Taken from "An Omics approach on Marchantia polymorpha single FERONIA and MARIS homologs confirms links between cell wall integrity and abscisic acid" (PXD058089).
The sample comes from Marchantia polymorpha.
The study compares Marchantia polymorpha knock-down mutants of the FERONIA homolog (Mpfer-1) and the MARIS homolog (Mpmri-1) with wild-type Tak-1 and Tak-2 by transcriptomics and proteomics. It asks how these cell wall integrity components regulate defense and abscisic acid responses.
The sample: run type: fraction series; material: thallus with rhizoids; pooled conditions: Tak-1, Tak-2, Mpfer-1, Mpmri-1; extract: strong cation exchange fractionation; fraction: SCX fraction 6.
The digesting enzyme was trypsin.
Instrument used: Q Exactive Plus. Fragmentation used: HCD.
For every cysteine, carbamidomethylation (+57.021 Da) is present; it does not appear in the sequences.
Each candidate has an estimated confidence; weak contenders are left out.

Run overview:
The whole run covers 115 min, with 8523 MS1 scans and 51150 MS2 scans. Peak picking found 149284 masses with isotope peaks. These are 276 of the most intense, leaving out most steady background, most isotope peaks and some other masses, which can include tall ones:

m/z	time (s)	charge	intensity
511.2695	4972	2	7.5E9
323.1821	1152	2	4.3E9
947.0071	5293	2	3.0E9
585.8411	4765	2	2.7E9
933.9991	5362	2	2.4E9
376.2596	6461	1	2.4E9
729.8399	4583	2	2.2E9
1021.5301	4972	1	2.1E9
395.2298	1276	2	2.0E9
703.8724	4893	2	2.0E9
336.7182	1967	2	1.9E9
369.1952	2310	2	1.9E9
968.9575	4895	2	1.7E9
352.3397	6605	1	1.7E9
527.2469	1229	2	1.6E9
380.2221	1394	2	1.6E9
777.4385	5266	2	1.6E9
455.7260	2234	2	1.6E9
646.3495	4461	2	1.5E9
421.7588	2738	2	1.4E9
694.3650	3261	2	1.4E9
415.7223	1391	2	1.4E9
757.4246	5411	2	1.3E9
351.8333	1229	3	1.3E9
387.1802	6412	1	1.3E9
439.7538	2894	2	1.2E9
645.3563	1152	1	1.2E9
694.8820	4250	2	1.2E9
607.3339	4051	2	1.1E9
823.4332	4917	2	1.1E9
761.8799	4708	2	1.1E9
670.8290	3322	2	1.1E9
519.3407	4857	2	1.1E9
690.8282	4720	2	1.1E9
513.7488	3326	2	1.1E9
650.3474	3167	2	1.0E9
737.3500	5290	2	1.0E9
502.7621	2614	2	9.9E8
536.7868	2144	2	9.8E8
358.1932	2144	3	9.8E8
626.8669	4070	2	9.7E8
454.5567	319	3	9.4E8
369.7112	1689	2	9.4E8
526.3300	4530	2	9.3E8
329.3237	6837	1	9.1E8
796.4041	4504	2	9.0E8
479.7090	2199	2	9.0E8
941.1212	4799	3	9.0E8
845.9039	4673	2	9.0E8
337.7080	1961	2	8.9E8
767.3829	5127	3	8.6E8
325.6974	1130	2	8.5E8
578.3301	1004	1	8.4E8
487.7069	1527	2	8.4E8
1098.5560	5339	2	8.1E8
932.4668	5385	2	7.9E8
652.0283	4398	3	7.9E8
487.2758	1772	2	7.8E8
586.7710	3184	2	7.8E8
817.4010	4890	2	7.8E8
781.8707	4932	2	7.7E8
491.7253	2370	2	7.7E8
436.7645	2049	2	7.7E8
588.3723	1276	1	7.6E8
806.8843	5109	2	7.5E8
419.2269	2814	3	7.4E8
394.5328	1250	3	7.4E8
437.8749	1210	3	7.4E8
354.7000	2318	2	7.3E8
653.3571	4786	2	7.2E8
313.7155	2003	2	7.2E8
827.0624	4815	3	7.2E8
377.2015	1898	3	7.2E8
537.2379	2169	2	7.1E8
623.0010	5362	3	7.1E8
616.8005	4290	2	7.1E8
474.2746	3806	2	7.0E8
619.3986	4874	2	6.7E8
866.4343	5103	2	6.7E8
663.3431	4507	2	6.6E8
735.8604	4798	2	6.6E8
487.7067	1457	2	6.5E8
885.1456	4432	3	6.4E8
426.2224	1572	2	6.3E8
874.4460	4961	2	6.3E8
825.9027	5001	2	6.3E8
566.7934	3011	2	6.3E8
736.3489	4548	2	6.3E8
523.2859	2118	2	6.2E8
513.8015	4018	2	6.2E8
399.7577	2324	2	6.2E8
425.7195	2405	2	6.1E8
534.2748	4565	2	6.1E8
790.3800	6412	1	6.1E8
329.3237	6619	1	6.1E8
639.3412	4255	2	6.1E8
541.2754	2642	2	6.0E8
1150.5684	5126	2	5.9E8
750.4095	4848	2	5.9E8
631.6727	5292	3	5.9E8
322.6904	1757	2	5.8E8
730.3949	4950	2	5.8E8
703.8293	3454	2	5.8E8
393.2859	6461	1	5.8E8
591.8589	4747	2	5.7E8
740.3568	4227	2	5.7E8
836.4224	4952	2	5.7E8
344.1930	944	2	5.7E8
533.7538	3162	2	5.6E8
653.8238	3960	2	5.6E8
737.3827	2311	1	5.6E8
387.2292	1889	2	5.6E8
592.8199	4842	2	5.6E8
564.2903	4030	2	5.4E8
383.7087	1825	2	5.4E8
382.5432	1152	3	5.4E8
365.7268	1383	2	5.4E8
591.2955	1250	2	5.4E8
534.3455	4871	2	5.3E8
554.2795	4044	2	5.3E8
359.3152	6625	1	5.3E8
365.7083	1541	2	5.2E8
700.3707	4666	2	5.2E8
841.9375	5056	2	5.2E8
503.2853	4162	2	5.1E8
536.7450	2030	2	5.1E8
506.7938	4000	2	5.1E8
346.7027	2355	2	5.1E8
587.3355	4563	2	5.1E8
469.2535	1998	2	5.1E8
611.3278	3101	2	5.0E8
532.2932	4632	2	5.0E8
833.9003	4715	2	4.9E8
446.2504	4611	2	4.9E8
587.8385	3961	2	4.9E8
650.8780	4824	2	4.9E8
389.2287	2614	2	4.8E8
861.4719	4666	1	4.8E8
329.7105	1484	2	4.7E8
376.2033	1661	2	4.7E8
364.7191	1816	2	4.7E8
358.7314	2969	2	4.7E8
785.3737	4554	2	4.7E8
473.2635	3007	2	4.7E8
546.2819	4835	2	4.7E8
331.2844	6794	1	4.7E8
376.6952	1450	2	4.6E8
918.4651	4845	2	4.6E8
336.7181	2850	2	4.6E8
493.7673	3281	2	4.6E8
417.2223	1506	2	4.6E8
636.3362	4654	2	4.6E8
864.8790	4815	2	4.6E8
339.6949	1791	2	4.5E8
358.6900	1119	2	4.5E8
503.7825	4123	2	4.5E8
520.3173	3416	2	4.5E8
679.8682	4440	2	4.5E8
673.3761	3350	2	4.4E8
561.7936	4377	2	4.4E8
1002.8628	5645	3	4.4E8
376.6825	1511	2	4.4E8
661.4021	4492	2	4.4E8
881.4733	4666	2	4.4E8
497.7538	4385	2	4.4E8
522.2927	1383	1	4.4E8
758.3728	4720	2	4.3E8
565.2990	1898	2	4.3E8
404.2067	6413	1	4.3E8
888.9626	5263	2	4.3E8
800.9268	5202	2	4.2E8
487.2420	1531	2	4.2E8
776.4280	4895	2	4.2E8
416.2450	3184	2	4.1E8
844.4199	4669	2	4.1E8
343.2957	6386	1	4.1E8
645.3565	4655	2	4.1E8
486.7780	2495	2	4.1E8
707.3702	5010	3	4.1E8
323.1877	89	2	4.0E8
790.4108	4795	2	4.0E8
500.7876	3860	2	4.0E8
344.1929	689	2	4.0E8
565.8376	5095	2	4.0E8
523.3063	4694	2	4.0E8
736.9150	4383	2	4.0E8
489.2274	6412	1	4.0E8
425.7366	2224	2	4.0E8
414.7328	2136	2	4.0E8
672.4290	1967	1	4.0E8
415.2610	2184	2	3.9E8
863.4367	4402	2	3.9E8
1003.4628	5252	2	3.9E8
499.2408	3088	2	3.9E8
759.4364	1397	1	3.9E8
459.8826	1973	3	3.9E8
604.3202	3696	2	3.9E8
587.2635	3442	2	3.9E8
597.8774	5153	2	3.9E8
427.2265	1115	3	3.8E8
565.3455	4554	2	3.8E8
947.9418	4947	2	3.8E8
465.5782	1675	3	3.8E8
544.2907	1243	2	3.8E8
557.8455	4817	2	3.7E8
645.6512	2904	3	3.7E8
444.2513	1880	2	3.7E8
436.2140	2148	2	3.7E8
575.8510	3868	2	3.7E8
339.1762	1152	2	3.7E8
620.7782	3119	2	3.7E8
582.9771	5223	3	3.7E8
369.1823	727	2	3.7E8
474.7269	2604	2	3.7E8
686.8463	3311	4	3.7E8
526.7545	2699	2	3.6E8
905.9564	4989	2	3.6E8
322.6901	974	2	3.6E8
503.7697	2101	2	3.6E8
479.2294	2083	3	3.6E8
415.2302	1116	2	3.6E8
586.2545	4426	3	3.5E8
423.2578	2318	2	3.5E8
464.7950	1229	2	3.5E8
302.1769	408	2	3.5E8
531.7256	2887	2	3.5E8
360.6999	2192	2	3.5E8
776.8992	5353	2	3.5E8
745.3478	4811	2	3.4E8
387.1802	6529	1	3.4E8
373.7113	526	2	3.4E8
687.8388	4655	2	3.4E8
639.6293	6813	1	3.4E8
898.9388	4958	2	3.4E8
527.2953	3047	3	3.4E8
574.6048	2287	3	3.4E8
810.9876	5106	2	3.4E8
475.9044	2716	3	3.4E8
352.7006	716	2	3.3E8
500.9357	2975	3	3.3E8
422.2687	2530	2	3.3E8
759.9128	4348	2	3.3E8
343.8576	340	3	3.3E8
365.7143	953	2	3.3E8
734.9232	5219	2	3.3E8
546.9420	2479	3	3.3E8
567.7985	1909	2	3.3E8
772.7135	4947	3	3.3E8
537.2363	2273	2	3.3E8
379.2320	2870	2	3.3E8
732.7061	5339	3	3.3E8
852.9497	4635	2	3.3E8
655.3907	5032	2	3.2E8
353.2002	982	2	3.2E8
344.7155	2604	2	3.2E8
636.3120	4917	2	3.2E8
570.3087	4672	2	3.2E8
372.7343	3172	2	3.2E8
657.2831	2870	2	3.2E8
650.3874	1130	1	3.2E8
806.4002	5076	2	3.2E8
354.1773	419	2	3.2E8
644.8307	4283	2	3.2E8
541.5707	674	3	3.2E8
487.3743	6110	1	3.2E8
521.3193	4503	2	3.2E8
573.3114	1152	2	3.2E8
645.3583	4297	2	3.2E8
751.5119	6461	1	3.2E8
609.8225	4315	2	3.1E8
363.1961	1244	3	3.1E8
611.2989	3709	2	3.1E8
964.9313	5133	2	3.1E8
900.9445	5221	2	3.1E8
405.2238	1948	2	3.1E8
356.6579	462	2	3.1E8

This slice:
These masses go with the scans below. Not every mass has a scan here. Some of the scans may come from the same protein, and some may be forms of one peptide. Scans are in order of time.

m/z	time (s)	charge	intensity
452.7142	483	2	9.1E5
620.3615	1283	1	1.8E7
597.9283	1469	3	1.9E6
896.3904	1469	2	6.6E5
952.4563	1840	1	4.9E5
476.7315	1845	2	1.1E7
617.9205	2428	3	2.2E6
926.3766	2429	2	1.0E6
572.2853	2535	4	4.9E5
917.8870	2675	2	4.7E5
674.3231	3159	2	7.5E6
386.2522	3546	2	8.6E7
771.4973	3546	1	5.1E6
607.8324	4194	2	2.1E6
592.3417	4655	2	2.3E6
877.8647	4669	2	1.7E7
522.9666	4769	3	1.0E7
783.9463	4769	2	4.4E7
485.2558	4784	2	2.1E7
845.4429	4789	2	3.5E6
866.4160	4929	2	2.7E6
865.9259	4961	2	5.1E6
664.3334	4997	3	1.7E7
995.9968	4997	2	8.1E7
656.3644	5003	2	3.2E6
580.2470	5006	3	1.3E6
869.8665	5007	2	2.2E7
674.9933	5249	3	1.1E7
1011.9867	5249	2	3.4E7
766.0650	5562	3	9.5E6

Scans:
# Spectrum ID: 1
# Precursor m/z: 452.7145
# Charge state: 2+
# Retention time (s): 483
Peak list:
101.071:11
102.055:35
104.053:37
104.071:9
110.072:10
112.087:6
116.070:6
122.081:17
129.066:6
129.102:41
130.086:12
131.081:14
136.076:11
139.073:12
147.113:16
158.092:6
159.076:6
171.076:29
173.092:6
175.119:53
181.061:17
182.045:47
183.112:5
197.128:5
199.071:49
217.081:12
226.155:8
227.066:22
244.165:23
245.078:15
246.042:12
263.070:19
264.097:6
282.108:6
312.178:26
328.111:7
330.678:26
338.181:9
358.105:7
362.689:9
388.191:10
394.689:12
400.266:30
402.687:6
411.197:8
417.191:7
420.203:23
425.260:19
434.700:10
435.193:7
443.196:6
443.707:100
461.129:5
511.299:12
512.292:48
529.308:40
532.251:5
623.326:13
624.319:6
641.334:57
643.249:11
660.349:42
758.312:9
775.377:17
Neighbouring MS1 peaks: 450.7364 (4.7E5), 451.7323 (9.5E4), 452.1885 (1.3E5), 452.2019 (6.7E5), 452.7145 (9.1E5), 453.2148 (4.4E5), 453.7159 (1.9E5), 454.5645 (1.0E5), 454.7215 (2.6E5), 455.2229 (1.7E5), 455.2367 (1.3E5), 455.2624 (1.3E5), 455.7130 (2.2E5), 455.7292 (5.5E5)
Fragment assignments: 147.113 = y1; 244.165 = y2; 400.266 = y3; 529.308 = y4; 660.349 = y5; 330.678 = y5^2; 775.377 = y6; 388.191 = y6^2; 245.078 = b2; 758.312 = b6; 129.102 = y1-H2O; 130.086 = y1-NH3; 226.155 = y2-H2O; 511.299 = y4-H2O; 227.066 = b2-H2O; 358.105 = b3-H2O; 643.249 = b5-H2O; 102.055 = a1; 217.081 = a2; 443.707 = prec-H2O^2; 417.191 = int(MER); 104.053 = imm. M; 112.087 = imm. R-NH3
Leading candidate: EDMERPK [almost certain, 99%]
Source protein: Glycosyltransferase (Mp_6g15870, A0AAF6BSI2)

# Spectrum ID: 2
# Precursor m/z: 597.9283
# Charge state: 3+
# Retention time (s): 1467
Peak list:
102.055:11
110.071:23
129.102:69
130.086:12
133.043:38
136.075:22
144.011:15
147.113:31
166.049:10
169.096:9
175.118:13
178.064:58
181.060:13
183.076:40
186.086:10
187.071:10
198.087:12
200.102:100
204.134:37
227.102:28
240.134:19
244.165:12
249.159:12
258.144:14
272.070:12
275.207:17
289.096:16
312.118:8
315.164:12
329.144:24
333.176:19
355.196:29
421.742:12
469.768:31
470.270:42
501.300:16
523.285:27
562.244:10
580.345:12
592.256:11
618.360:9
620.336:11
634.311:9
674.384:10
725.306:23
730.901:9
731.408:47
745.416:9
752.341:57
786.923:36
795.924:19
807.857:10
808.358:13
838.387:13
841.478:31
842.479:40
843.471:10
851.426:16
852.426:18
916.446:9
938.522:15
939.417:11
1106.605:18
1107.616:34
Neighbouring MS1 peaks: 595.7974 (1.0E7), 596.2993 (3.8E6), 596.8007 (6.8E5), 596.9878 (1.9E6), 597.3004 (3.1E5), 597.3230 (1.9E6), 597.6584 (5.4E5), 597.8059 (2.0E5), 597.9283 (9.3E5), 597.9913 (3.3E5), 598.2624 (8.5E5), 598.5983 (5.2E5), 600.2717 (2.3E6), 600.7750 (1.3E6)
Fragment assignments: 147.113 = y1; 204.134 = y2; 333.176 = y3; 562.244 = y5; 725.306 = y6; 838.387 = y7; 752.341 = y15^2; 289.096 = b2; 129.102 = y1-H2O; 130.086 = y1-NH3; 315.164 = y3-H2O; 807.857 = y16-NH3^2; 272.070 = b2-NH3; 133.043 = a1; 592.256 = prec-NH3^3; 186.086 = int(GGA); 102.055 = imm. E; 110.071 = imm. H; 136.075 = imm. Y; 808.358 = y16-NH3^2 13C
Leading candidate: CQGGANAGHTIYNDEGK [highly likely, 90%]
Source protein: Adenylosuccinate synthetase, chloroplastic (PURA, A0A176VFQ6)

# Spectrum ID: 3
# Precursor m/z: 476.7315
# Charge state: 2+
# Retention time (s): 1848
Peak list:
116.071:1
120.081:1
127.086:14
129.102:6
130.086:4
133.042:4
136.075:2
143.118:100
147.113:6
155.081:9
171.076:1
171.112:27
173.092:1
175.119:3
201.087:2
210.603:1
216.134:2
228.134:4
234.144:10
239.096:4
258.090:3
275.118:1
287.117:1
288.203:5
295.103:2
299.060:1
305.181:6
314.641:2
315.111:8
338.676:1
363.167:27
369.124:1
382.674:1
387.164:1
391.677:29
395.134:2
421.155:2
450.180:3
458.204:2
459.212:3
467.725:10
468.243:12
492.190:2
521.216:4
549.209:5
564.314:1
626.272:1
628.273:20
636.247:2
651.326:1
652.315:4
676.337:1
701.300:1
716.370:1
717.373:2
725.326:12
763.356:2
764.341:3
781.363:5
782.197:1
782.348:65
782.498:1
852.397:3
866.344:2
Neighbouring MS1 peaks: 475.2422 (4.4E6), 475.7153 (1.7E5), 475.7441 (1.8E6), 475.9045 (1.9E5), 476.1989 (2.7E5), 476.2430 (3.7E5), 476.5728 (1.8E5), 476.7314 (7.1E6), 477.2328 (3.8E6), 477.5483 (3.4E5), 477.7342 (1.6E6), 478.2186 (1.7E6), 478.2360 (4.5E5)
Fragment assignments: 147.113 = y1; 234.144 = y2; 305.181 = y3; 468.243 = y4; 628.273 = y5; 314.641 = y5^2; 725.326 = y6; 363.167 = y6^2; 782.348 = y7; 391.677 = y7^2; 171.112 = b2; 228.134 = b3; 129.102 = y1-H2O; 130.086 = y1-NH3; 216.134 = y2-H2O; 764.341 = y7-H2O; 382.674 = y7-H2O^2; 701.300 = b7-H2O; 143.118 = a2; 467.725 = prec-H2O^2; 127.086 = int(GP-CO); 155.081 = int(GP); 258.090 = int(PC); 315.111 = int(GPC); 395.134 = int(CYA); 421.155 = int(PCY); 492.190 = int(PCYA); 133.042 = imm. C(cam); 136.075 = imm. Y
Leading candidate: GIGPCYASK [almost certain, 99%]
Source protein: Adenylosuccinate synthetase, chloroplastic (PURA, A0A176VFQ6)

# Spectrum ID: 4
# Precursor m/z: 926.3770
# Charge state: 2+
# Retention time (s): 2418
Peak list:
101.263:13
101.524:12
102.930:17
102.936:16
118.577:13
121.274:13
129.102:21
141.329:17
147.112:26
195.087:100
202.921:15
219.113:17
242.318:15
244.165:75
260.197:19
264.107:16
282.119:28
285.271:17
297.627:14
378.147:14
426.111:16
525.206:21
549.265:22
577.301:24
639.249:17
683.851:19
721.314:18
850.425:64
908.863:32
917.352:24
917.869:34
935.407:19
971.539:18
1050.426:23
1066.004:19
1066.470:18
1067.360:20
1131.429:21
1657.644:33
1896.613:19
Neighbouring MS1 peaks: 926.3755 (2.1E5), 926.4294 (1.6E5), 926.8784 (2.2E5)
Fragment assignments: 147.112 = y1; 260.197 = y2; 549.265 = y4; 721.314 = y6; 935.407 = y8; 1050.426 = y9; 1657.644 = y14; 195.087 = b2; 282.119 = b3; 525.206 = b5; 639.249 = b6; 917.352 = b8; 1131.429 = b10; 129.102 = y1-H2O; 264.107 = b3-H2O; 378.147 = b4-H2O; 917.869 = prec-NH3^2
Leading candidate: GHSNENYDDVGDECLK [almost certain, 99%]
Source protein: a variant or close relative of Glycosyltransferase (Mp_6g15870, A0AAF6BSI2)

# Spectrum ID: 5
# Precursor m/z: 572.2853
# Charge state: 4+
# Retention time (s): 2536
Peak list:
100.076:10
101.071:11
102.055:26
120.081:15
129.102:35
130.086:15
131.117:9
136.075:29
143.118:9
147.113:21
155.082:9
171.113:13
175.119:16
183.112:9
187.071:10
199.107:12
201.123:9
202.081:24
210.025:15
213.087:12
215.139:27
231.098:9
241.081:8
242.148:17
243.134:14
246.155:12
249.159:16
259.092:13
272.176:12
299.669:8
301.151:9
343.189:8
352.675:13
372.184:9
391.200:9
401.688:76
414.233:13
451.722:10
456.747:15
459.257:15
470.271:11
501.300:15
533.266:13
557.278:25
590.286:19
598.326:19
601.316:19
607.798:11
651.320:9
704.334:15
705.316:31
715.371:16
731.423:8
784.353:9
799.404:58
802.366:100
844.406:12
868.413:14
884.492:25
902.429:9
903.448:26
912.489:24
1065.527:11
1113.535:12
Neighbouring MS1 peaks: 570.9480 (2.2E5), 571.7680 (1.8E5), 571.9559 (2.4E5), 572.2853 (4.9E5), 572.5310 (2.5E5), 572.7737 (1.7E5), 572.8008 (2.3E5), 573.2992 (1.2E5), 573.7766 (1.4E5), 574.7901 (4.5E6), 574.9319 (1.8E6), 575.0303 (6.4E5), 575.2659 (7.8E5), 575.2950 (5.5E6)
Fragment assignments: none made
Leading candidate: not identified

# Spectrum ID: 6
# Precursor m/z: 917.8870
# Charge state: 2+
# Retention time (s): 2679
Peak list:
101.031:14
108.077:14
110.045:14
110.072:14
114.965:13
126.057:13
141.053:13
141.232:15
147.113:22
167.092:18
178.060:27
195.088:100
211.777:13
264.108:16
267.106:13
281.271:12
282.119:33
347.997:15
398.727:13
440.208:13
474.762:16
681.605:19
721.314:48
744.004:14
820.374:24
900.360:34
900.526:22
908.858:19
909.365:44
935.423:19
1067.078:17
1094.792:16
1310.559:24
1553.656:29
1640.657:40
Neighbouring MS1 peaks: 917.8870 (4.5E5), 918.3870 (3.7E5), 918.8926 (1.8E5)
Fragment assignments: 147.113 = y1; 721.314 = y6; 820.374 = y7; 935.423 = y8; 1310.559 = y11; 1553.656 = y13; 1640.657 = y14; 195.088 = b2; 282.119 = b3; 900.360 = b8; 264.108 = b3-H2O; 167.092 = a2; 909.365 = prec-NH3^2; 110.072 = imm. H
Leading candidate: GHSNENFNDVGDECLK [highly likely, 90%]
Source protein: Glycosyltransferase (Mp_6g15870, A0AAF6BSI2)

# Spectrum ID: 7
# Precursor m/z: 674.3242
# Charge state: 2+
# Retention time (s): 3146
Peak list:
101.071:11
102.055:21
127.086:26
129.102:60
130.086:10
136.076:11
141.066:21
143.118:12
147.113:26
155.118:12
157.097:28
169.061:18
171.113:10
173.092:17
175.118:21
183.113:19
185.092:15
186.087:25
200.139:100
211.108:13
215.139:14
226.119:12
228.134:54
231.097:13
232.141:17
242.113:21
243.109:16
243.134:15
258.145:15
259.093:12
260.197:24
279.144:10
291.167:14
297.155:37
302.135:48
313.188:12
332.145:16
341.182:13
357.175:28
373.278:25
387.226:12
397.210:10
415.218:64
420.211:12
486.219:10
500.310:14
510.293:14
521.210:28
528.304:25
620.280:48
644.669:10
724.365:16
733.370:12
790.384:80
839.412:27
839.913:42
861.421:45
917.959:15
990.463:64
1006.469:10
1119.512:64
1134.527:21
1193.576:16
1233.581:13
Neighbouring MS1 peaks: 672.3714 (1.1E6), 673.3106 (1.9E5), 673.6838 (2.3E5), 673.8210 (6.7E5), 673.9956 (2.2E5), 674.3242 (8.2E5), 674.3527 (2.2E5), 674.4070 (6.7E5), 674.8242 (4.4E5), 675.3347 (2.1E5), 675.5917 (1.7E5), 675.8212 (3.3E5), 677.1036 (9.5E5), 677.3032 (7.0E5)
Fragment assignments: 175.118 = y1; 232.141 = y2; 521.210 = y4; 620.280 = y5; 733.370 = y6; 790.384 = y7; 861.421 = y8; 990.463 = y9; 1119.512 = y10; 228.134 = b2; 357.175 = b3; 486.219 = b4; 211.108 = b2-NH3; 200.139 = a2; 102.055 = imm. E
Leading candidate: NLEEAGIVCEGR with an M+1 precursor [almost certain, 99%]
Source protein: Adenylosuccinate synthetase, chloroplastic (PURA, A0A176VFQ6)

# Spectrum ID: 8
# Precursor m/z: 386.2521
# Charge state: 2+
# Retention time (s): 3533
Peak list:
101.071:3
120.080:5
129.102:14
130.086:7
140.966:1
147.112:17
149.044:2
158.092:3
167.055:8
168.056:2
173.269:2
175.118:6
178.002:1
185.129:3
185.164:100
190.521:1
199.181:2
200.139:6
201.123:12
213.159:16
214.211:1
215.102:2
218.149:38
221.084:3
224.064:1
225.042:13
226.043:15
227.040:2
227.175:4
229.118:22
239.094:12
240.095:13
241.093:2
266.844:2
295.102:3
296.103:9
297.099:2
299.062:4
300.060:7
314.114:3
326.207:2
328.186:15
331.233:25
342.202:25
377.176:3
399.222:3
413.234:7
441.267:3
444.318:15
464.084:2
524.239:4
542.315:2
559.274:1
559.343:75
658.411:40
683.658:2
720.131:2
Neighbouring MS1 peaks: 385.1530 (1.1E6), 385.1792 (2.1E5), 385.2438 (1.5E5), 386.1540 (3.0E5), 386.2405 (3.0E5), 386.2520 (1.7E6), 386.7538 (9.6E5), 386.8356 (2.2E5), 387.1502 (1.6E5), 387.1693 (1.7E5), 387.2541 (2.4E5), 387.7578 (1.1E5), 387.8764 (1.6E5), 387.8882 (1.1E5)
Fragment assignments: 147.112 = y1; 218.149 = y2; 331.233 = y3; 444.318 = y4; 559.343 = y5; 658.411 = y6; 213.159 = b2; 328.186 = b3; 441.267 = b4; 129.102 = y1-H2O; 130.086 = y1-NH3; 200.139 = y2-H2O; 201.123 = y2-NH3; 542.315 = y5-NH3; 185.164 = a2; 185.129 = int(LA); 199.181 = int(IL-CO); 215.102 = int(VD); 227.175 = int(IL); 229.118 = int(DI); 342.202 = int(DIL)
Leading candidate: LVDILAK [almost certain, 99%]
Source protein: Adenylosuccinate synthetase, chloroplastic (PURA, A0A176VFQ6)

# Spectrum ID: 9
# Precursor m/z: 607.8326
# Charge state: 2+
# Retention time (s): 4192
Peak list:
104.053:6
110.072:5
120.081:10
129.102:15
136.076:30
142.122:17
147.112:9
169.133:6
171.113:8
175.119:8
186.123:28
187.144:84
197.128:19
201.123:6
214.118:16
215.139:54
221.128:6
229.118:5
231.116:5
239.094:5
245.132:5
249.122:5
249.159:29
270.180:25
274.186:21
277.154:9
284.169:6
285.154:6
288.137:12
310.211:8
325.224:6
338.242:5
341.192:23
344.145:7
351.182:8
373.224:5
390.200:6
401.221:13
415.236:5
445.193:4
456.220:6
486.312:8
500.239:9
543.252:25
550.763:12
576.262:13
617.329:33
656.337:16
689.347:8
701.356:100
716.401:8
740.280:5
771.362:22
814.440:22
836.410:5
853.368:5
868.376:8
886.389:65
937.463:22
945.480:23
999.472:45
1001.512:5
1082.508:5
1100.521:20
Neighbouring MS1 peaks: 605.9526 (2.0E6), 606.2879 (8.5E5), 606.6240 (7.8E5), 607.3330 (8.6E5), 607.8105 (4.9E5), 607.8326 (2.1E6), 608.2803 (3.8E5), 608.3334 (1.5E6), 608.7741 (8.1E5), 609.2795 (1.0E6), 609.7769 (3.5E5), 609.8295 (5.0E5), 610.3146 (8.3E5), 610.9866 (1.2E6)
Fragment assignments: 175.119 = y1; 274.186 = y2; 701.356 = y6; 351.182 = y6^2; 814.440 = y7; 945.480 = y8; 171.113 = b2; 270.180 = b3; 401.221 = b4; 373.224 = a4; 288.137 = int(GVM); 104.053 = imm. M
Leading candidate: LGVMLPSQDVR [almost certain, 99%]
Source protein: Glycosyltransferase (Mp_6g15870, A0AAF6BSI2)

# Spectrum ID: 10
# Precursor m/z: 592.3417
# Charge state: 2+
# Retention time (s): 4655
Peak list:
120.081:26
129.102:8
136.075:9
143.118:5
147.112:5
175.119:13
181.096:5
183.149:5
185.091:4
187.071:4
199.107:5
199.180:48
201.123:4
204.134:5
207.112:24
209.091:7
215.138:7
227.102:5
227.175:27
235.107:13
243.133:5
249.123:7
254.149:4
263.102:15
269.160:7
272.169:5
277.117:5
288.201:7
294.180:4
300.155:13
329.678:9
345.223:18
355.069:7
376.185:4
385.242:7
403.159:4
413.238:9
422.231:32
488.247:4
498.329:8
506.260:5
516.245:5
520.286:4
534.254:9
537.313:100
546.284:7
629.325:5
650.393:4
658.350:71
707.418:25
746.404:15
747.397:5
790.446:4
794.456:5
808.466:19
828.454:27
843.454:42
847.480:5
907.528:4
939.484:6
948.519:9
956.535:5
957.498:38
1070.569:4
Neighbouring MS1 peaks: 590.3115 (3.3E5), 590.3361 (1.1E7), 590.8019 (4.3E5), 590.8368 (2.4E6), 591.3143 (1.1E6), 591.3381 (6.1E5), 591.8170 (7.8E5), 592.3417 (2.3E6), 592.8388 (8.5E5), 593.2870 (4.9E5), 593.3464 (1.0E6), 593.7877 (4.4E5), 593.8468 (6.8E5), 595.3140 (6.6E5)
Fragment assignments: 175.119 = y1; 288.201 = y2; 345.223 = y3; 658.350 = y6; 329.678 = y6^2; 828.454 = y8; 957.498 = y9; 227.175 = b2; 413.238 = b4; 939.484 = y9-H2O; 199.180 = a2; 385.242 = a4; 300.155 = int(LEG)
Leading candidate: LLEGLPTDGLR [highly likely, 90%]
Source protein: a variant or close relative of Glycosyltransferase (Mp_6g15870, A0AAF6BSI2)
Likely interfering peptide: FDLTGIPPAPR, charge 2, m/z 592.33; its peaks: 263.102 = b2; 272.169 = y2; 376.185 = b3; 534.254 = b5; 537.313 = y5; 650.393 = y6; 707.418 = y7; 808.466 = y8

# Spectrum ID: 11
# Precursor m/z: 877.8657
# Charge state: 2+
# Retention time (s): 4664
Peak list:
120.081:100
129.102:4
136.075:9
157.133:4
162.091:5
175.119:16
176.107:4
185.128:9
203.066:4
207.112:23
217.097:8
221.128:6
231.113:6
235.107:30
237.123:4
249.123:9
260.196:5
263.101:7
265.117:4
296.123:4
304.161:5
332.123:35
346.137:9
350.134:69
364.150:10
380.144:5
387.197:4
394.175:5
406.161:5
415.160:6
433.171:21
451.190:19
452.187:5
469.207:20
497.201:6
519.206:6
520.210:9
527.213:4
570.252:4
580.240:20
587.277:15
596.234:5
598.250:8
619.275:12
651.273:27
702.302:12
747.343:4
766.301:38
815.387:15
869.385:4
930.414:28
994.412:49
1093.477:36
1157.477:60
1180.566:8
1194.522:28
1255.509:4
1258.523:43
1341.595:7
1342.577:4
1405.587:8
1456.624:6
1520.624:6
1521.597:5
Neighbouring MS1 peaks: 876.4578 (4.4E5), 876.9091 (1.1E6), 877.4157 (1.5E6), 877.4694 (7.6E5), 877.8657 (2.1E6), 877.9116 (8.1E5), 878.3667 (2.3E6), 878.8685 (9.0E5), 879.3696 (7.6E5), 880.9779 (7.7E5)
Fragment assignments: 175.119 = y1; 304.161 = y2; 451.190 = y3; 580.240 = y4; 651.273 = y5; 766.301 = y6; 994.412 = y8; 1157.477 = y9; 1258.523 = y10; 1405.587 = y11; 1520.624 = y12; 235.107 = b2; 350.134 = b3; 497.201 = b4; 598.250 = b5; 387.197 = y3-CH4SO; 587.277 = y5-CH4SO; 702.302 = y6-CH4SO; 815.387 = y7-CH4SO; 930.414 = y8-CH4SO; 1093.477 = y9-CH4SO; 1194.522 = y10-CH4SO; 1341.595 = y11-CH4SO; 1456.624 = y12-CH4SO; 217.097 = b2-H2O; 332.123 = b3-H2O; 207.112 = a2; 469.207 = a4; 570.252 = a5; 203.066 = int(SD); 221.128 = int(FT-CO); 231.113 = int(FT-H2O); 237.123 = int(TY-CO); 249.123 = int(FT); 263.101 = int(DF); 265.117 = int(TY); 346.137 = int(DFT-H2O); 364.150 = int(DFT); 380.144 = int(TYD); 527.213 = int(DFTY); 120.081 = imm. F; 136.075 = imm. Y
Leading candidate: FSDFTYDLDAEM[+15.9949]ER [almost certain, 99%]
Source protein: Adenylosuccinate synthetase, chloroplastic (PURA, A0A176VFQ6)

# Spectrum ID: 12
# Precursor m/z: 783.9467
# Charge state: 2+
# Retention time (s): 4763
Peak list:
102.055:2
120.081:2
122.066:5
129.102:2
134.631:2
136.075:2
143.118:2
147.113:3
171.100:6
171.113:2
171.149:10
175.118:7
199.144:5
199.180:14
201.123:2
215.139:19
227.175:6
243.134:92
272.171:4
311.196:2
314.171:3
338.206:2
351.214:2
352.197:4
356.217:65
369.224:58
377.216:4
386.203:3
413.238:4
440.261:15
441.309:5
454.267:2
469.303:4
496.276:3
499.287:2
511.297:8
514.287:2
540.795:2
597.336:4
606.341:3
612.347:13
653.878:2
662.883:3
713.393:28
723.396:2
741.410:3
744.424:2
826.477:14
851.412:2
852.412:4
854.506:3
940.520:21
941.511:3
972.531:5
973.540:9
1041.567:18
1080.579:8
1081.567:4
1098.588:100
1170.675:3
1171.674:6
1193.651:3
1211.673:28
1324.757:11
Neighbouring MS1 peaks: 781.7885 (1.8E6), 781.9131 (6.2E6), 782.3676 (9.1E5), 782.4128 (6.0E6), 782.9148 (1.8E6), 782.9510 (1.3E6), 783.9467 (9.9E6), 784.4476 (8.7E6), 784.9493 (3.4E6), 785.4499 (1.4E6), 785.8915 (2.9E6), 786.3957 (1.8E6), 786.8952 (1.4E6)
Fragment assignments: 175.118 = y1; 272.171 = y2; 369.224 = y3; 440.261 = y4; 511.297 = y5; 612.347 = y6; 713.393 = y7; 826.477 = y8; 940.520 = y9; 1041.567 = y10; 1098.588 = y11; 1211.673 = y12; 606.341 = y12^2; 1324.757 = y13; 662.883 = y13^2; 243.134 = b2; 356.217 = b3; 469.303 = b4; 741.410 = b7; 351.214 = y3-H2O; 352.197 = y3-NH3; 1080.579 = y11-H2O; 1081.567 = y11-NH3; 540.795 = y11-H2O^2; 1193.651 = y12-H2O; 597.336 = y12-H2O^2; 653.878 = y13-H2O^2; 338.206 = b3-H2O; 723.396 = b7-H2O; 215.139 = a2; 441.309 = a4; 143.118 = int(IG-CO); 171.113 = int(IG); 199.180 = int(LI-CO); 227.175 = int(LI); 386.203 = int(IGTN); 413.238 = int(ELIG); 102.055 = imm. E
Leading candidate: IELIGTNLTTAAPPR [almost certain, 99%]
Source protein: RRM domain-containing protein (MARPO_0015s0045, A0A2R6XGL5)

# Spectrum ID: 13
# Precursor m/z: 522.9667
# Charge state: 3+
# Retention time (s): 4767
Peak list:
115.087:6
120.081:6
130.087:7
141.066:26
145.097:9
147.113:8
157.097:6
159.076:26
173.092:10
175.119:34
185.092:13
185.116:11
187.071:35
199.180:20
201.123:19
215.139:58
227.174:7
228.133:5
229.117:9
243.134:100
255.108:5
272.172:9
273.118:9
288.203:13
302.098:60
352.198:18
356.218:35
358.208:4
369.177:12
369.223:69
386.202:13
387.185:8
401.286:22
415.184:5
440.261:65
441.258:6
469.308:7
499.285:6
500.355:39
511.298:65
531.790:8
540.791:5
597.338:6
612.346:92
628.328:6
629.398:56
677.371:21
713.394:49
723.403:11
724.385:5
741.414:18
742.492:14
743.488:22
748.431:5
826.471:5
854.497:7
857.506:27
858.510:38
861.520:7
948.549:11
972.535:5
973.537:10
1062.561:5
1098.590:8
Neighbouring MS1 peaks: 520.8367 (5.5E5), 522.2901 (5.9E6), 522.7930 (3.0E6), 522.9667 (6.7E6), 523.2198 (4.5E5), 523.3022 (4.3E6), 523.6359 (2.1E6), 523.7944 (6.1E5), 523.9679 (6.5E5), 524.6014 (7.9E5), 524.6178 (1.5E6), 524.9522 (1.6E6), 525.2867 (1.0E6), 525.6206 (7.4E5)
The same neutral mass as scan 12, in a different charge state and at about the same time. The peaks in common include scan 12's y2, y3, y4, y5, y6, y7, y8 and y11.
Fragment assignments: 175.119 = y1; 272.172 = y2; 369.223 = y3; 185.116 = y3^2; 440.261 = y4; 511.298 = y5; 612.346 = y6; 713.394 = y7; 826.471 = y8; 1098.590 = y11; 243.134 = b2; 356.218 = b3; 741.414 = b7; 854.497 = b8; 352.198 = y3-NH3; 540.791 = y11-H2O^2; 597.338 = y12-H2O^2; 723.403 = b7-H2O; 724.385 = b7-NH3; 215.139 = a2; 141.066 = int(GT-H2O); 145.097 = int(TA-CO); 159.076 = int(GT); 173.092 = int(TA); 199.180 = int(LI-CO); 227.174 = int(LI); 228.133 = int(NL); 255.108 = int(GTN-H2O); 273.118 = int(GTN); 386.202 = int(IGTN)
Leading candidate: IELIGTNLTTAAPPR [almost certain, 99%]
Source protein: RRM domain-containing protein (MARPO_0015s0045, A0A2R6XGL5)
Likely interfering peptide: ADDLEVLLR, charge 2, m/z 522.29; its peaks: 187.071 = b2; 288.203 = y2; 302.098 = b3; 401.286 = y3; 415.184 = b4; 500.355 = y4; 629.398 = y5; 857.506 = y7; 972.535 = y8

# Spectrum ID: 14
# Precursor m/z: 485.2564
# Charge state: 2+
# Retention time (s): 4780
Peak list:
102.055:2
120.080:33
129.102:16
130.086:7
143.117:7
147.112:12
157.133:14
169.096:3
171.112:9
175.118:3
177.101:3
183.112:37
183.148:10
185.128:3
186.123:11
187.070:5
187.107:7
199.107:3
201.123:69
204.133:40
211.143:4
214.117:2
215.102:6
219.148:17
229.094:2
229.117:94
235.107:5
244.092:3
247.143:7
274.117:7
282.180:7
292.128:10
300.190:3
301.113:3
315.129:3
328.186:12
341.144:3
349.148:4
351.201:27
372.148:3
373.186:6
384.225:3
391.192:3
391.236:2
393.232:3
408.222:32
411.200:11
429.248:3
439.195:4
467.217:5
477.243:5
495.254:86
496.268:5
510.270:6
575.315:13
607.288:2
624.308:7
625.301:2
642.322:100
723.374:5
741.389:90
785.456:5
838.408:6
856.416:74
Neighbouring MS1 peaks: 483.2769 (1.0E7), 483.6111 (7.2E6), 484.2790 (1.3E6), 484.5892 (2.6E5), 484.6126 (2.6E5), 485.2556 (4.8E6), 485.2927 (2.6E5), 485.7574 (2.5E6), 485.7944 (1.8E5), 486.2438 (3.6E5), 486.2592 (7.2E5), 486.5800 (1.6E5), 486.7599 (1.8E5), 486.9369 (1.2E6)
Fragment assignments: 147.112 = y1; 204.133 = y2; 351.201 = y3; 408.222 = y4; 495.254 = y5; 642.322 = y6; 741.389 = y7; 856.416 = y8; 229.117 = b2; 328.186 = b3; 129.102 = y1-H2O; 130.086 = y1-NH3; 186.123 = y2-H2O; 187.107 = y2-NH3; 391.192 = y4-NH3; 477.243 = y5-H2O; 624.308 = y6-H2O; 625.301 = y6-NH3; 723.374 = y7-H2O; 838.408 = y8-H2O; 201.123 = a2; 300.190 = a3; 215.102 = int(DV); 219.148 = int(VF-CO); 235.107 = int(FS); 247.143 = int(VF); 274.117 = int(FSG-H2O); 292.128 = int(FSG); 349.148 = int(SGFG); 439.195 = int(FSGF); 120.080 = imm. F
Leading candidate: LDVFSGFGK [almost certain, 99%]
Source protein: Adenylosuccinate synthetase, chloroplastic (PURA, A0A176VFQ6)

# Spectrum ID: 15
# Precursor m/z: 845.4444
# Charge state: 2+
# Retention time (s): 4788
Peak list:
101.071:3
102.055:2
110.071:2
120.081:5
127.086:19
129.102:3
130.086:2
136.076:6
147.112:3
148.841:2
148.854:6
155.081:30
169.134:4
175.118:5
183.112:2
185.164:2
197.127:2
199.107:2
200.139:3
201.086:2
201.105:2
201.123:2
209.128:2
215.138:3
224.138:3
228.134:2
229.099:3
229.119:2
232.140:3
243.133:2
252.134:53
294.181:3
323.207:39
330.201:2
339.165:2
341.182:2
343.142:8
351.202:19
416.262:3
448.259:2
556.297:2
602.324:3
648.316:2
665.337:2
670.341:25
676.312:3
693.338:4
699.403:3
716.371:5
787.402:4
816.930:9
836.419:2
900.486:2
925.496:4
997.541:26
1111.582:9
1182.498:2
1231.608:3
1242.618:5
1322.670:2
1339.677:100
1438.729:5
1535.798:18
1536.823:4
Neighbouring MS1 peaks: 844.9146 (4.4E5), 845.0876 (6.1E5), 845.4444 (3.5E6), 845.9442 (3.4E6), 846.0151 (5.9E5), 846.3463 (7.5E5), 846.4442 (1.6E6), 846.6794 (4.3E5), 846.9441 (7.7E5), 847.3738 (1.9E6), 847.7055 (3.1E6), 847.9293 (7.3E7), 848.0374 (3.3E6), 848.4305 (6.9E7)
Fragment assignments: 175.118 = y1; 232.140 = y2; 416.262 = y4; 602.324 = y6; 716.371 = y7; 787.402 = y8; 900.486 = y9; 997.541 = y10; 1111.582 = y11; 556.297 = y11^2; 1242.618 = y12; 1339.677 = y13; 670.341 = y13^2; 1535.798 = y15; 816.930 = y16^2; 155.081 = b2; 252.134 = b3; 351.202 = b4; 448.259 = b5; 693.338 = b7; 676.312 = b7-NH3; 127.086 = a2; 224.138 = a3; 323.207 = a4; 169.134 = int(PV-CO); 197.127 = int(PV); 201.086 = int(EA); 201.105 = int(PM-CO); 229.099 = int(PM); 294.181 = int(PPV); 343.142 = int(PMN); 102.055 = imm. E
Leading candidate: GPPVPMNPLANGEALGR [almost certain, 99%]
Source protein: Glycosyltransferase (Mp_6g15870, A0AAF6BSI2)

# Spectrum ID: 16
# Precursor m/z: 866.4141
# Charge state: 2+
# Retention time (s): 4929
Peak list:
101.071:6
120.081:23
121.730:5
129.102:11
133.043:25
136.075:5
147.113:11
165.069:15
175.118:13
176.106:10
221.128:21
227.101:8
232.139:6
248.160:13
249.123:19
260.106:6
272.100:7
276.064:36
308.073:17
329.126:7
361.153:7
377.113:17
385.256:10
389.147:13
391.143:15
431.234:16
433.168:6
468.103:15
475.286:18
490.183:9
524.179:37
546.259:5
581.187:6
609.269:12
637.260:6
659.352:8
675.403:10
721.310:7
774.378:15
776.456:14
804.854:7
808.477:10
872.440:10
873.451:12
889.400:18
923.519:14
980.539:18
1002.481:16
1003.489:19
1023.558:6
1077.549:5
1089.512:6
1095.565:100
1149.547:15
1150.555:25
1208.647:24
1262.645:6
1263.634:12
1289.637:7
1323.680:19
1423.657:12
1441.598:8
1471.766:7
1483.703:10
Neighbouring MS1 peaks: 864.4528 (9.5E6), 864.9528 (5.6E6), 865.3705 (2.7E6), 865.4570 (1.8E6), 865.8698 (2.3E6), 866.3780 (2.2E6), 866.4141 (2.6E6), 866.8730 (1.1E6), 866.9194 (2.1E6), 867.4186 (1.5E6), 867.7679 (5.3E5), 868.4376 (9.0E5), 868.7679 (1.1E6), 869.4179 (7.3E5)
Fragment assignments: 147.113 = y1; 248.160 = y2; 475.286 = y4; 675.403 = y6; 776.456 = y7; 923.519 = y8; 980.539 = y9; 1095.565 = y10; 1208.647 = y11; 1323.680 = y12; 1483.703 = y13; 249.123 = b2; 524.179 = b4; 637.260 = b5; 129.102 = y1-H2O; 1077.549 = y10-H2O; 391.143 = b3-H2O; 221.128 = a2; 609.269 = a5; 276.064 = int(CD); 377.113 = int(TCD); 389.147 = int(CDI); 120.081 = imm. F; 133.043 = imm. C(cam)
Leading candidate: FTCDIN[+0.9840]GFTSINLTK [almost certain, 99%]
Source protein: Adenylosuccinate synthetase, chloroplastic (PURA, A0A176VFQ6)

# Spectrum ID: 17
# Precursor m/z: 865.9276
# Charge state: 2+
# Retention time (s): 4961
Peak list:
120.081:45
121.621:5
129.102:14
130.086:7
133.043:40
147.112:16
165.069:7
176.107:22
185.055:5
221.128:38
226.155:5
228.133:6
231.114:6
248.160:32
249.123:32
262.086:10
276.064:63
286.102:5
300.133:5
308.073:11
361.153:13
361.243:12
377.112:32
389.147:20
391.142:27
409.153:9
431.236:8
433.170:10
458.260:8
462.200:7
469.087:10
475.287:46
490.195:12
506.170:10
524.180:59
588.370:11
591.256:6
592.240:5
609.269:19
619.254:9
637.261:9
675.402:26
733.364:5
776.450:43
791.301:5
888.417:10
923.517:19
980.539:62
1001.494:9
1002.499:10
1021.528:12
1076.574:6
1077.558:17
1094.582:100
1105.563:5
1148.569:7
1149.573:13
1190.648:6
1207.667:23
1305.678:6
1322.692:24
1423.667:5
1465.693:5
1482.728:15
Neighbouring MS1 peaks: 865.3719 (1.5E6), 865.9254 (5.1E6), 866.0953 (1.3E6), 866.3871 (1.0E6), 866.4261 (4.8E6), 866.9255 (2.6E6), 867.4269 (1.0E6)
Compared with scan 16, the neutral mass is about 0.97 Da lighter. Recurring here: scan 16's b5, y1, y2, y4, y6, y7, y8 and y9. Shifted by that mass: that scan's y10 to 1094.582, y11 to 1207.667, y12 to 1322.692, y13 to 1482.728.
Fragment assignments: 147.112 = y1; 248.160 = y2; 361.243 = y3; 475.287 = y4; 588.370 = y5; 675.402 = y6; 776.450 = y7; 923.517 = y8; 980.539 = y9; 1094.582 = y10; 1207.667 = y11; 1322.692 = y12; 1482.728 = y13; 249.123 = b2; 409.153 = b3; 524.180 = b4; 637.261 = b5; 129.102 = y1-H2O; 130.086 = y1-NH3; 458.260 = y4-NH3; 1076.574 = y10-H2O; 1077.558 = y10-NH3; 1190.648 = y11-NH3; 231.114 = b2-H2O; 391.142 = b3-H2O; 506.170 = b4-H2O; 619.254 = b5-H2O; 791.301 = b7-NH3; 221.128 = a2; 609.269 = a5; 228.133 = int(IN); 262.086 = int(TC); 276.064 = int(CD); 377.112 = int(TCD); 389.147 = int(CDI); 490.195 = int(TCDI); 120.081 = imm. F; 133.043 = imm. C(cam)
Leading candidate: FTCDINGFTSINLTK [almost certain, 99%]
Source protein: Adenylosuccinate synthetase, chloroplastic (PURA, A0A176VFQ6)

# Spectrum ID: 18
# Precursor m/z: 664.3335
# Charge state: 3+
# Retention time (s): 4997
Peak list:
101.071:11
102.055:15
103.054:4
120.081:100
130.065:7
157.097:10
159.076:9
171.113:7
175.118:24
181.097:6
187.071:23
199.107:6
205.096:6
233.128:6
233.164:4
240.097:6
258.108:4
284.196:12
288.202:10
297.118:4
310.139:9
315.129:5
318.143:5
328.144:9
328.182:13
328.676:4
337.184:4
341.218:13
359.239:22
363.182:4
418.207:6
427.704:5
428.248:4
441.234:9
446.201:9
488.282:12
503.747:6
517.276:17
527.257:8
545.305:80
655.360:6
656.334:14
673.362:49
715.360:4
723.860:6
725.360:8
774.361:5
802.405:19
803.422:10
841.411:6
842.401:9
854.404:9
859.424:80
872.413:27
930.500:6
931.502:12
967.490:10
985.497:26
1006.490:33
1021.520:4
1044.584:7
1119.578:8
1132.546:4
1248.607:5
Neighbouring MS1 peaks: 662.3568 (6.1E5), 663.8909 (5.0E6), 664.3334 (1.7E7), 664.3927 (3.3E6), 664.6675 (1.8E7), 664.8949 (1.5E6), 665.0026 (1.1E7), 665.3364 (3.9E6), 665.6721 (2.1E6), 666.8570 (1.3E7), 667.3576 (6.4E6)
Fragment assignments: 175.118 = y1; 288.202 = y2; 359.239 = y3; 488.282 = y4; 545.305 = y5; 673.362 = y6; 337.184 = y6^2; 802.405 = y7; 859.424 = y8; 1006.490 = y9; 503.747 = y9^2; 1119.578 = y10; 723.860 = y13^2; 157.097 = b2; 872.413 = b9; 985.497 = b10; 656.334 = y6-NH3; 328.182 = y6-H2O^2; 841.411 = y8-H2O; 842.401 = y8-NH3; 527.257 = b6-H2O; 725.360 = b8-H2O; 854.404 = b9-H2O; 967.490 = b10-H2O; 159.076 = int(GE-CO); 171.113 = int(PT-CO); 181.097 = int(PT-H2O); 187.071 = int(GE); 199.107 = int(PT); 205.096 = int(FG); 240.097 = int(EQ-H2O); 258.108 = int(EQ); 297.118 = int(GEQ-H2O); 315.129 = int(GEQ); 318.143 = int(GPY); 441.234 = int(PTEL); 101.071 = imm. Q; 102.055 = imm. E; 120.081 = imm. F
Leading candidate: VGAGPYPTELFGEQGEALR [almost certain, 99%]
Source protein: Adenylosuccinate synthetase, chloroplastic (PURA, A0A176VFQ6)

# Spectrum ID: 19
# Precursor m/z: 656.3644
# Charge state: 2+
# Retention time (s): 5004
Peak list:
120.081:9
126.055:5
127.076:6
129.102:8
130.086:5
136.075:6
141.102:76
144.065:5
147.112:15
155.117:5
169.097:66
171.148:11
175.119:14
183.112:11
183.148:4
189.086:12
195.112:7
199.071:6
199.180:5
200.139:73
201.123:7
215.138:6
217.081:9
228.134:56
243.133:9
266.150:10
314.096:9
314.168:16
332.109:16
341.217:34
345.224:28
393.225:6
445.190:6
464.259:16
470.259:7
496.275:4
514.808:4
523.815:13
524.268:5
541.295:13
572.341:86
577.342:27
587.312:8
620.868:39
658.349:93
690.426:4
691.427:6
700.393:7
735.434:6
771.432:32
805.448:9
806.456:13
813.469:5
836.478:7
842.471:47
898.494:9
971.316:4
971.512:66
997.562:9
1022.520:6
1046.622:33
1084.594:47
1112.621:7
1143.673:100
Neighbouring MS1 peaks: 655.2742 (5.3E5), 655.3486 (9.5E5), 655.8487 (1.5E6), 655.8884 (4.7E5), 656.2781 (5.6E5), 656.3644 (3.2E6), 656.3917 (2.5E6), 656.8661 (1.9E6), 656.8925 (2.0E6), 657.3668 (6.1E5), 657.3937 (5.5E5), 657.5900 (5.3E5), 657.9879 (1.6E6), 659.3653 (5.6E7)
Fragment assignments: 175.119 = y1; 345.224 = y3; 658.349 = y6; 771.432 = y7; 842.471 = y8; 971.512 = y9; 1084.594 = y10; 228.134 = b2; 341.217 = b3; 470.259 = b4; 541.295 = b5; 524.268 = b5-NH3; 200.139 = a2; 314.168 = int(LEA)
Leading candidate: NLLEALPTDGLR [almost certain, 99%]
Source protein: Glycosyltransferase (Mp_6g15870, A0AAF6BSI2)
Likely interfering peptide: APPPLTGLTFAVK, charge 2, m/z 656.39; its peaks: 147.112 = y1; 169.097 = b2; 266.150 = b3; 735.434 = y7; 1046.622 = y10; 1143.673 = y11

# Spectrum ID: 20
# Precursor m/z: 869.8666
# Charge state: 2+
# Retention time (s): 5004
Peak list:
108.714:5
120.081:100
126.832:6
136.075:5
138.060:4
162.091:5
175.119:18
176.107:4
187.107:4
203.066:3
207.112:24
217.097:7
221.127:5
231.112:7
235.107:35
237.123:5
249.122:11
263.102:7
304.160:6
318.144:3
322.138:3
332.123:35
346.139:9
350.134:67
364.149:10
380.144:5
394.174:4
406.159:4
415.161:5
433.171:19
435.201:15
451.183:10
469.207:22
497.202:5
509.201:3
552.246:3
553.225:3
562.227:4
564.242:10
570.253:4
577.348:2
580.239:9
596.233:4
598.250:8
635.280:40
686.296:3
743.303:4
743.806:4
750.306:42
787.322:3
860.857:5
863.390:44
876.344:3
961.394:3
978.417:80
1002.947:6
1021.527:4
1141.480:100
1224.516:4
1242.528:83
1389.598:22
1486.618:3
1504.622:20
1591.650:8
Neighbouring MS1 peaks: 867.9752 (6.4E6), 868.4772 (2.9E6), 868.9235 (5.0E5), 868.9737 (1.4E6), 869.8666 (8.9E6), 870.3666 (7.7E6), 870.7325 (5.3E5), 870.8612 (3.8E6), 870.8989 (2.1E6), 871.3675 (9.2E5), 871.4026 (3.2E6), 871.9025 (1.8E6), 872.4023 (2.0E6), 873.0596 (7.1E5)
Relative to scan 11, the neutral mass is about 16.00 Da lighter. The peaks in common include that scan's b2, b3, b4, b5, y1 and y2. Shifted by that mass: scan 11's y3 to 435.201, y4 to 564.242, y5 to 635.280, y6 to 750.306, y8 to 978.417.
Fragment assignments: 175.119 = y1; 304.160 = y2; 435.201 = y3; 564.242 = y4; 635.280 = y5; 750.306 = y6; 863.390 = y7; 978.417 = y8; 1141.480 = y9; 1242.528 = y10; 1389.598 = y11; 1504.622 = y12; 1591.650 = y13; 235.107 = b2; 350.134 = b3; 497.202 = b4; 598.250 = b5; 876.344 = b7; 961.394 = y8-NH3; 1224.516 = y10-H2O; 686.296 = y11-H2O^2; 1486.618 = y12-H2O; 743.806 = y12-H2O^2; 787.322 = y13-H2O^2; 217.097 = b2-H2O; 332.123 = b3-H2O; 580.239 = b5-H2O; 743.303 = b6-H2O; 207.112 = a2; 322.138 = a3; 469.207 = a4; 570.253 = a5; 860.857 = prec-H2O^2; 203.066 = int(SD); 221.127 = int(FT-CO); 231.112 = int(FT-H2O); 249.122 = int(FT); 263.102 = int(DF); 346.139 = int(DFT-H2O); 364.149 = int(DFT); 380.144 = int(TYD); 451.183 = int(SDFT); 120.081 = imm. F; 136.075 = imm. Y
Leading candidate: FSDFTYDLDAEMER [almost certain, 99%]
Source protein: Adenylosuccinate synthetase, chloroplastic (PURA, A0A176VFQ6)

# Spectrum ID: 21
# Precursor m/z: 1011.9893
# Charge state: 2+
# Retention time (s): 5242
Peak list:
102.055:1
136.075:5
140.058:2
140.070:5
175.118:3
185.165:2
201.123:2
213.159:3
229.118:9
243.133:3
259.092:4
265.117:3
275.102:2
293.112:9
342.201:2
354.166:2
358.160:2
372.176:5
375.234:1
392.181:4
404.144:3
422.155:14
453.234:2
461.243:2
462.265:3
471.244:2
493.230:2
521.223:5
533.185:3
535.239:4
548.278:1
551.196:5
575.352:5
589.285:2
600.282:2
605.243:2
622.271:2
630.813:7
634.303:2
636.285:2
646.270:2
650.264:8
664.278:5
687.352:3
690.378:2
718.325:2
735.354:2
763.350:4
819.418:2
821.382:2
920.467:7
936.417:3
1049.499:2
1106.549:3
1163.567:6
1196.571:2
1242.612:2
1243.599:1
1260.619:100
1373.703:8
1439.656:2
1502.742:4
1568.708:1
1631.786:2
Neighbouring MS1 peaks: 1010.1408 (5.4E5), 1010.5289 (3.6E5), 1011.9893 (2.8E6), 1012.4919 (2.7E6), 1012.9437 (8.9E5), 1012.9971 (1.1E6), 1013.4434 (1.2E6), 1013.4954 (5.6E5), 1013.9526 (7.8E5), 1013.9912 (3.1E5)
Fragment assignments: 175.118 = y1; 375.234 = y3; 462.265 = y4; 575.352 = y5; 690.378 = y6; 819.418 = y7; 920.467 = y8; 1106.549 = y9; 1163.567 = y10; 1260.619 = y11; 630.813 = y11^2; 1373.703 = y12; 687.352 = y12^2; 1502.742 = y13; 1631.786 = y14; 229.118 = b2; 392.181 = b3; 521.223 = b4; 650.264 = b5; 763.350 = b6; 1242.612 = y11-H2O; 1243.599 = y11-NH3; 201.123 = a2; 493.230 = a4; 622.271 = a5; 735.354 = a6; 243.133 = int(EL); 259.092 = int(EE); 265.117 = int(EY-CO); 275.102 = int(EY-H2O); 293.112 = int(EY); 354.166 = int(EEL-H2O); 358.160 = int(EDI); 372.176 = int(EEL); 404.144 = int(EYE-H2O); 422.155 = int(EYE); 535.239 = int(YEEL); 551.196 = int(EYEE); 102.055 = imm. E; 136.075 = imm. Y
Leading candidate: VEYEELPGWTEDISSIR [almost certain, 99%]
Source protein: Adenylosuccinate synthetase, chloroplastic (PURA, A0A176VFQ6)

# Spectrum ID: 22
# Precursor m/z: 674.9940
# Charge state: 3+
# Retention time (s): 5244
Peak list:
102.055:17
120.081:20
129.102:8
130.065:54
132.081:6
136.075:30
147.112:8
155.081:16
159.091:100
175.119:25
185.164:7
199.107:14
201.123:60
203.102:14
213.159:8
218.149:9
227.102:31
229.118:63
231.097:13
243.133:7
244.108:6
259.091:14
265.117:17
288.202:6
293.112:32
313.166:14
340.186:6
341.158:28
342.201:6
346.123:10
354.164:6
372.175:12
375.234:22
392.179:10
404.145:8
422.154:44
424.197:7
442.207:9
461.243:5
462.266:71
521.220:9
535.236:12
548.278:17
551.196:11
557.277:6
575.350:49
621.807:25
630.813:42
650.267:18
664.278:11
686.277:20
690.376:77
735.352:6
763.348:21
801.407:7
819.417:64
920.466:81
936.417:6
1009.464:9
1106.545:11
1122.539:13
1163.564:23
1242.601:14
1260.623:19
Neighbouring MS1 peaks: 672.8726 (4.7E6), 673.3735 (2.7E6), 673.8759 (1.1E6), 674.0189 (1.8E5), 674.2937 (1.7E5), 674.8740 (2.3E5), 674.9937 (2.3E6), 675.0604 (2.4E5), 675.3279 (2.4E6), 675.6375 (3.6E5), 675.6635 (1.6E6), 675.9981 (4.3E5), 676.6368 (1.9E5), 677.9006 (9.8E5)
The same neutral mass as scan 21, at another charge and at about the same time. Shared peaks include scan 21's y5, y6, y7, y8, y9, y10, y11 and y11^2.
Fragment assignments: 175.119 = y1; 288.202 = y2; 375.234 = y3; 462.266 = y4; 575.350 = y5; 690.376 = y6; 819.417 = y7; 920.466 = y8; 1106.545 = y9; 1163.564 = y10; 1260.623 = y11; 630.813 = y11^2; 229.118 = b2; 392.179 = b3; 521.220 = b4; 650.267 = b5; 763.348 = b6; 801.407 = y7-H2O; 1242.601 = y11-H2O; 621.807 = y11-H2O^2; 201.123 = a2; 735.352 = a6; 155.081 = int(PG); 203.102 = int(TE-CO); 231.097 = int(TE); 243.133 = int(EL); 244.108 = int(GW); 259.091 = int(EE); 265.117 = int(EY-CO); 293.112 = int(EY); 340.186 = int(ELP); 341.158 = int(PGW); 346.123 = int(TED); 354.164 = int(EEL-H2O); 372.175 = int(EEL); 404.145 = int(EYE-H2O); 422.154 = int(EYE); 442.207 = int(PGWT); 535.236 = int(YEEL); 551.196 = int(EYEE); 686.277 = int(PGWTED); 102.055 = imm. E; 136.075 = imm. Y; 159.091 = imm. W
Leading candidate: VEYEELPGWTEDISSIR [almost certain, 99%]
Source protein: Adenylosuccinate synthetase, chloroplastic (PURA, A0A176VFQ6)

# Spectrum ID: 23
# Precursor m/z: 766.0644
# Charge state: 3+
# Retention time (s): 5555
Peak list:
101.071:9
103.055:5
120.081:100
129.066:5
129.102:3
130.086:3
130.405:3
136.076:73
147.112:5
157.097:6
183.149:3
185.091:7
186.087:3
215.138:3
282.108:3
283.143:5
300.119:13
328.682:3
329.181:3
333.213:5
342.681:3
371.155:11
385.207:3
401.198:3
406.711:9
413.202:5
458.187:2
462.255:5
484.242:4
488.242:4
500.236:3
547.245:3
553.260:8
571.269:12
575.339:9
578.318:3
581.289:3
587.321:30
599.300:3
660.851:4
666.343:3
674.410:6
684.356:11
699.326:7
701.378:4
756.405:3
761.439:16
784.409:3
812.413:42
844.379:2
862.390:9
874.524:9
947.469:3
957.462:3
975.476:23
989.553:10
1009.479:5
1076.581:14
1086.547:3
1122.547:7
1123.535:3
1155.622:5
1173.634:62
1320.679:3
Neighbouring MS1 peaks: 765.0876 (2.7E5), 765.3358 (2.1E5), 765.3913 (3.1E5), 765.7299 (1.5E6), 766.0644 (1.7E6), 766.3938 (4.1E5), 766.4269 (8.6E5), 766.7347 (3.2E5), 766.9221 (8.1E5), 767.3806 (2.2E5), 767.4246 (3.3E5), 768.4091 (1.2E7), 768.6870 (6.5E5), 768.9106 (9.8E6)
Fragment assignments: 147.112 = y1; 333.213 = y3; 462.255 = y4; 575.339 = y5; 674.410 = y6; 761.439 = y7; 874.524 = y8; 989.553 = y9; 1076.581 = y10; 1173.634 = y11; 587.321 = y11^2; 660.851 = y12^2; 484.242 = b5; 571.269 = b6; 684.356 = b7; 812.413 = b8; 975.476 = b9; 1122.547 = b10; 129.102 = y1-H2O; 130.086 = y1-NH3; 1155.622 = y11-H2O; 578.318 = y11-H2O^2; 553.260 = b6-H2O; 666.343 = b7-H2O; 957.462 = b9-H2O; 183.149 = a2; 157.097 = int(PS-CO); 185.091 = int(PS); 282.108 = int(PSD-H2O); 300.119 = int(PSD); 329.181 = int(SIQ); 371.155 = int(PSGE); 413.202 = int(PSDL); 458.187 = int(PSGES); 500.236 = int(PSDLS); 599.300 = int(PSDLSV); 101.071 = imm. Q; 120.081 = imm. F; 136.076 = imm. Y
Leading candidate: IPSGESIQYFPSDLSVLESVK with an M+1 precursor [almost certain, 98%]
Source protein: Adenylosuccinate synthetase, chloroplastic (PURA, A0A176VFQ6)

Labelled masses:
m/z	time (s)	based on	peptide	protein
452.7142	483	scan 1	EDMERPK	Glycosyltransferase (A0AAF6BSI2)
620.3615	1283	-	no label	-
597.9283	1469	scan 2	CQGGANAGHTIYNDEGK	PURA
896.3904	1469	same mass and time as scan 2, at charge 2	CQGGANAGHTIYNDEGK	PURA
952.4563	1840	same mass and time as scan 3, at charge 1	GIGPCYASK	PURA
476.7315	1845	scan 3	GIGPCYASK	PURA
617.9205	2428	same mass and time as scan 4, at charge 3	GHSNENYDDVGDECLK	a variant or close relative of Glycosyltransferase (A0AAF6BSI2)
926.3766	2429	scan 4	GHSNENYDDVGDECLK	a variant or close relative of Glycosyltransferase (A0AAF6BSI2)
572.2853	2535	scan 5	no label	-
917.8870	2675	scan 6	GHSNENFNDVGDECLK	Glycosyltransferase (A0AAF6BSI2)
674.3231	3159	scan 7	NLEEAGIVCEGR with an M+1 precursor	PURA
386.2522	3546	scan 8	LVDILAK	PURA
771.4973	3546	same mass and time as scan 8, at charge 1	LVDILAK	PURA
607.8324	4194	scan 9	LGVMLPSQDVR	Glycosyltransferase (A0AAF6BSI2)
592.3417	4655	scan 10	LLEGLPTDGLR	a variant or close relative of Glycosyltransferase (A0AAF6BSI2)
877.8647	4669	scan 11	FSDFTYDLDAEM[+15.9949]ER	PURA
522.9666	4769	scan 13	IELIGTNLTTAAPPR	RRM domain-containing protein (A0A2R6XGL5)
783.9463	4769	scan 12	IELIGTNLTTAAPPR	RRM domain-containing protein (A0A2R6XGL5)
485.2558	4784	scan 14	LDVFSGFGK	PURA
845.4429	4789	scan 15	GPPVPMNPLANGEALGR	Glycosyltransferase (A0AAF6BSI2)
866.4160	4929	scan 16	FTCDIN[+0.9840]GFTSINLTK	PURA
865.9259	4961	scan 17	FTCDINGFTSINLTK	PURA
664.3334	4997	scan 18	VGAGPYPTELFGEQGEALR	PURA
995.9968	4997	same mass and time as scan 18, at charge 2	VGAGPYPTELFGEQGEALR	PURA
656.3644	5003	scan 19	NLLEALPTDGLR	Glycosyltransferase (A0AAF6BSI2)
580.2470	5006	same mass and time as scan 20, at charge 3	FSDFTYDLDAEMER	PURA
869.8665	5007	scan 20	FSDFTYDLDAEMER	PURA
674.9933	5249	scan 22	VEYEELPGWTEDISSIR	PURA
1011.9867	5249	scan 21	VEYEELPGWTEDISSIR	PURA
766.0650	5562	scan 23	IPSGESIQYFPSDLSVLESVK with an M+1 precursor	PURA

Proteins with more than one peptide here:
- Scans 1, 4, 6, 9, 10, 15 and 19: 7 peptides of Glycosyltransferase (Mp_6g15870, A0AAF6BSI2) or of its close relatives.
- Scans 2, 3, 7, 8, 11, 14, 16, 17, 18, 20, 21, 22 and 23: 10 peptides of Adenylosuccinate synthetase, chloroplastic (PURA, A0A176VFQ6). These scans cover residues 112-118, 126-142, 179-190, 226-234, 266-279, 363-381, 407-430 and 439-476 of its 516 residues.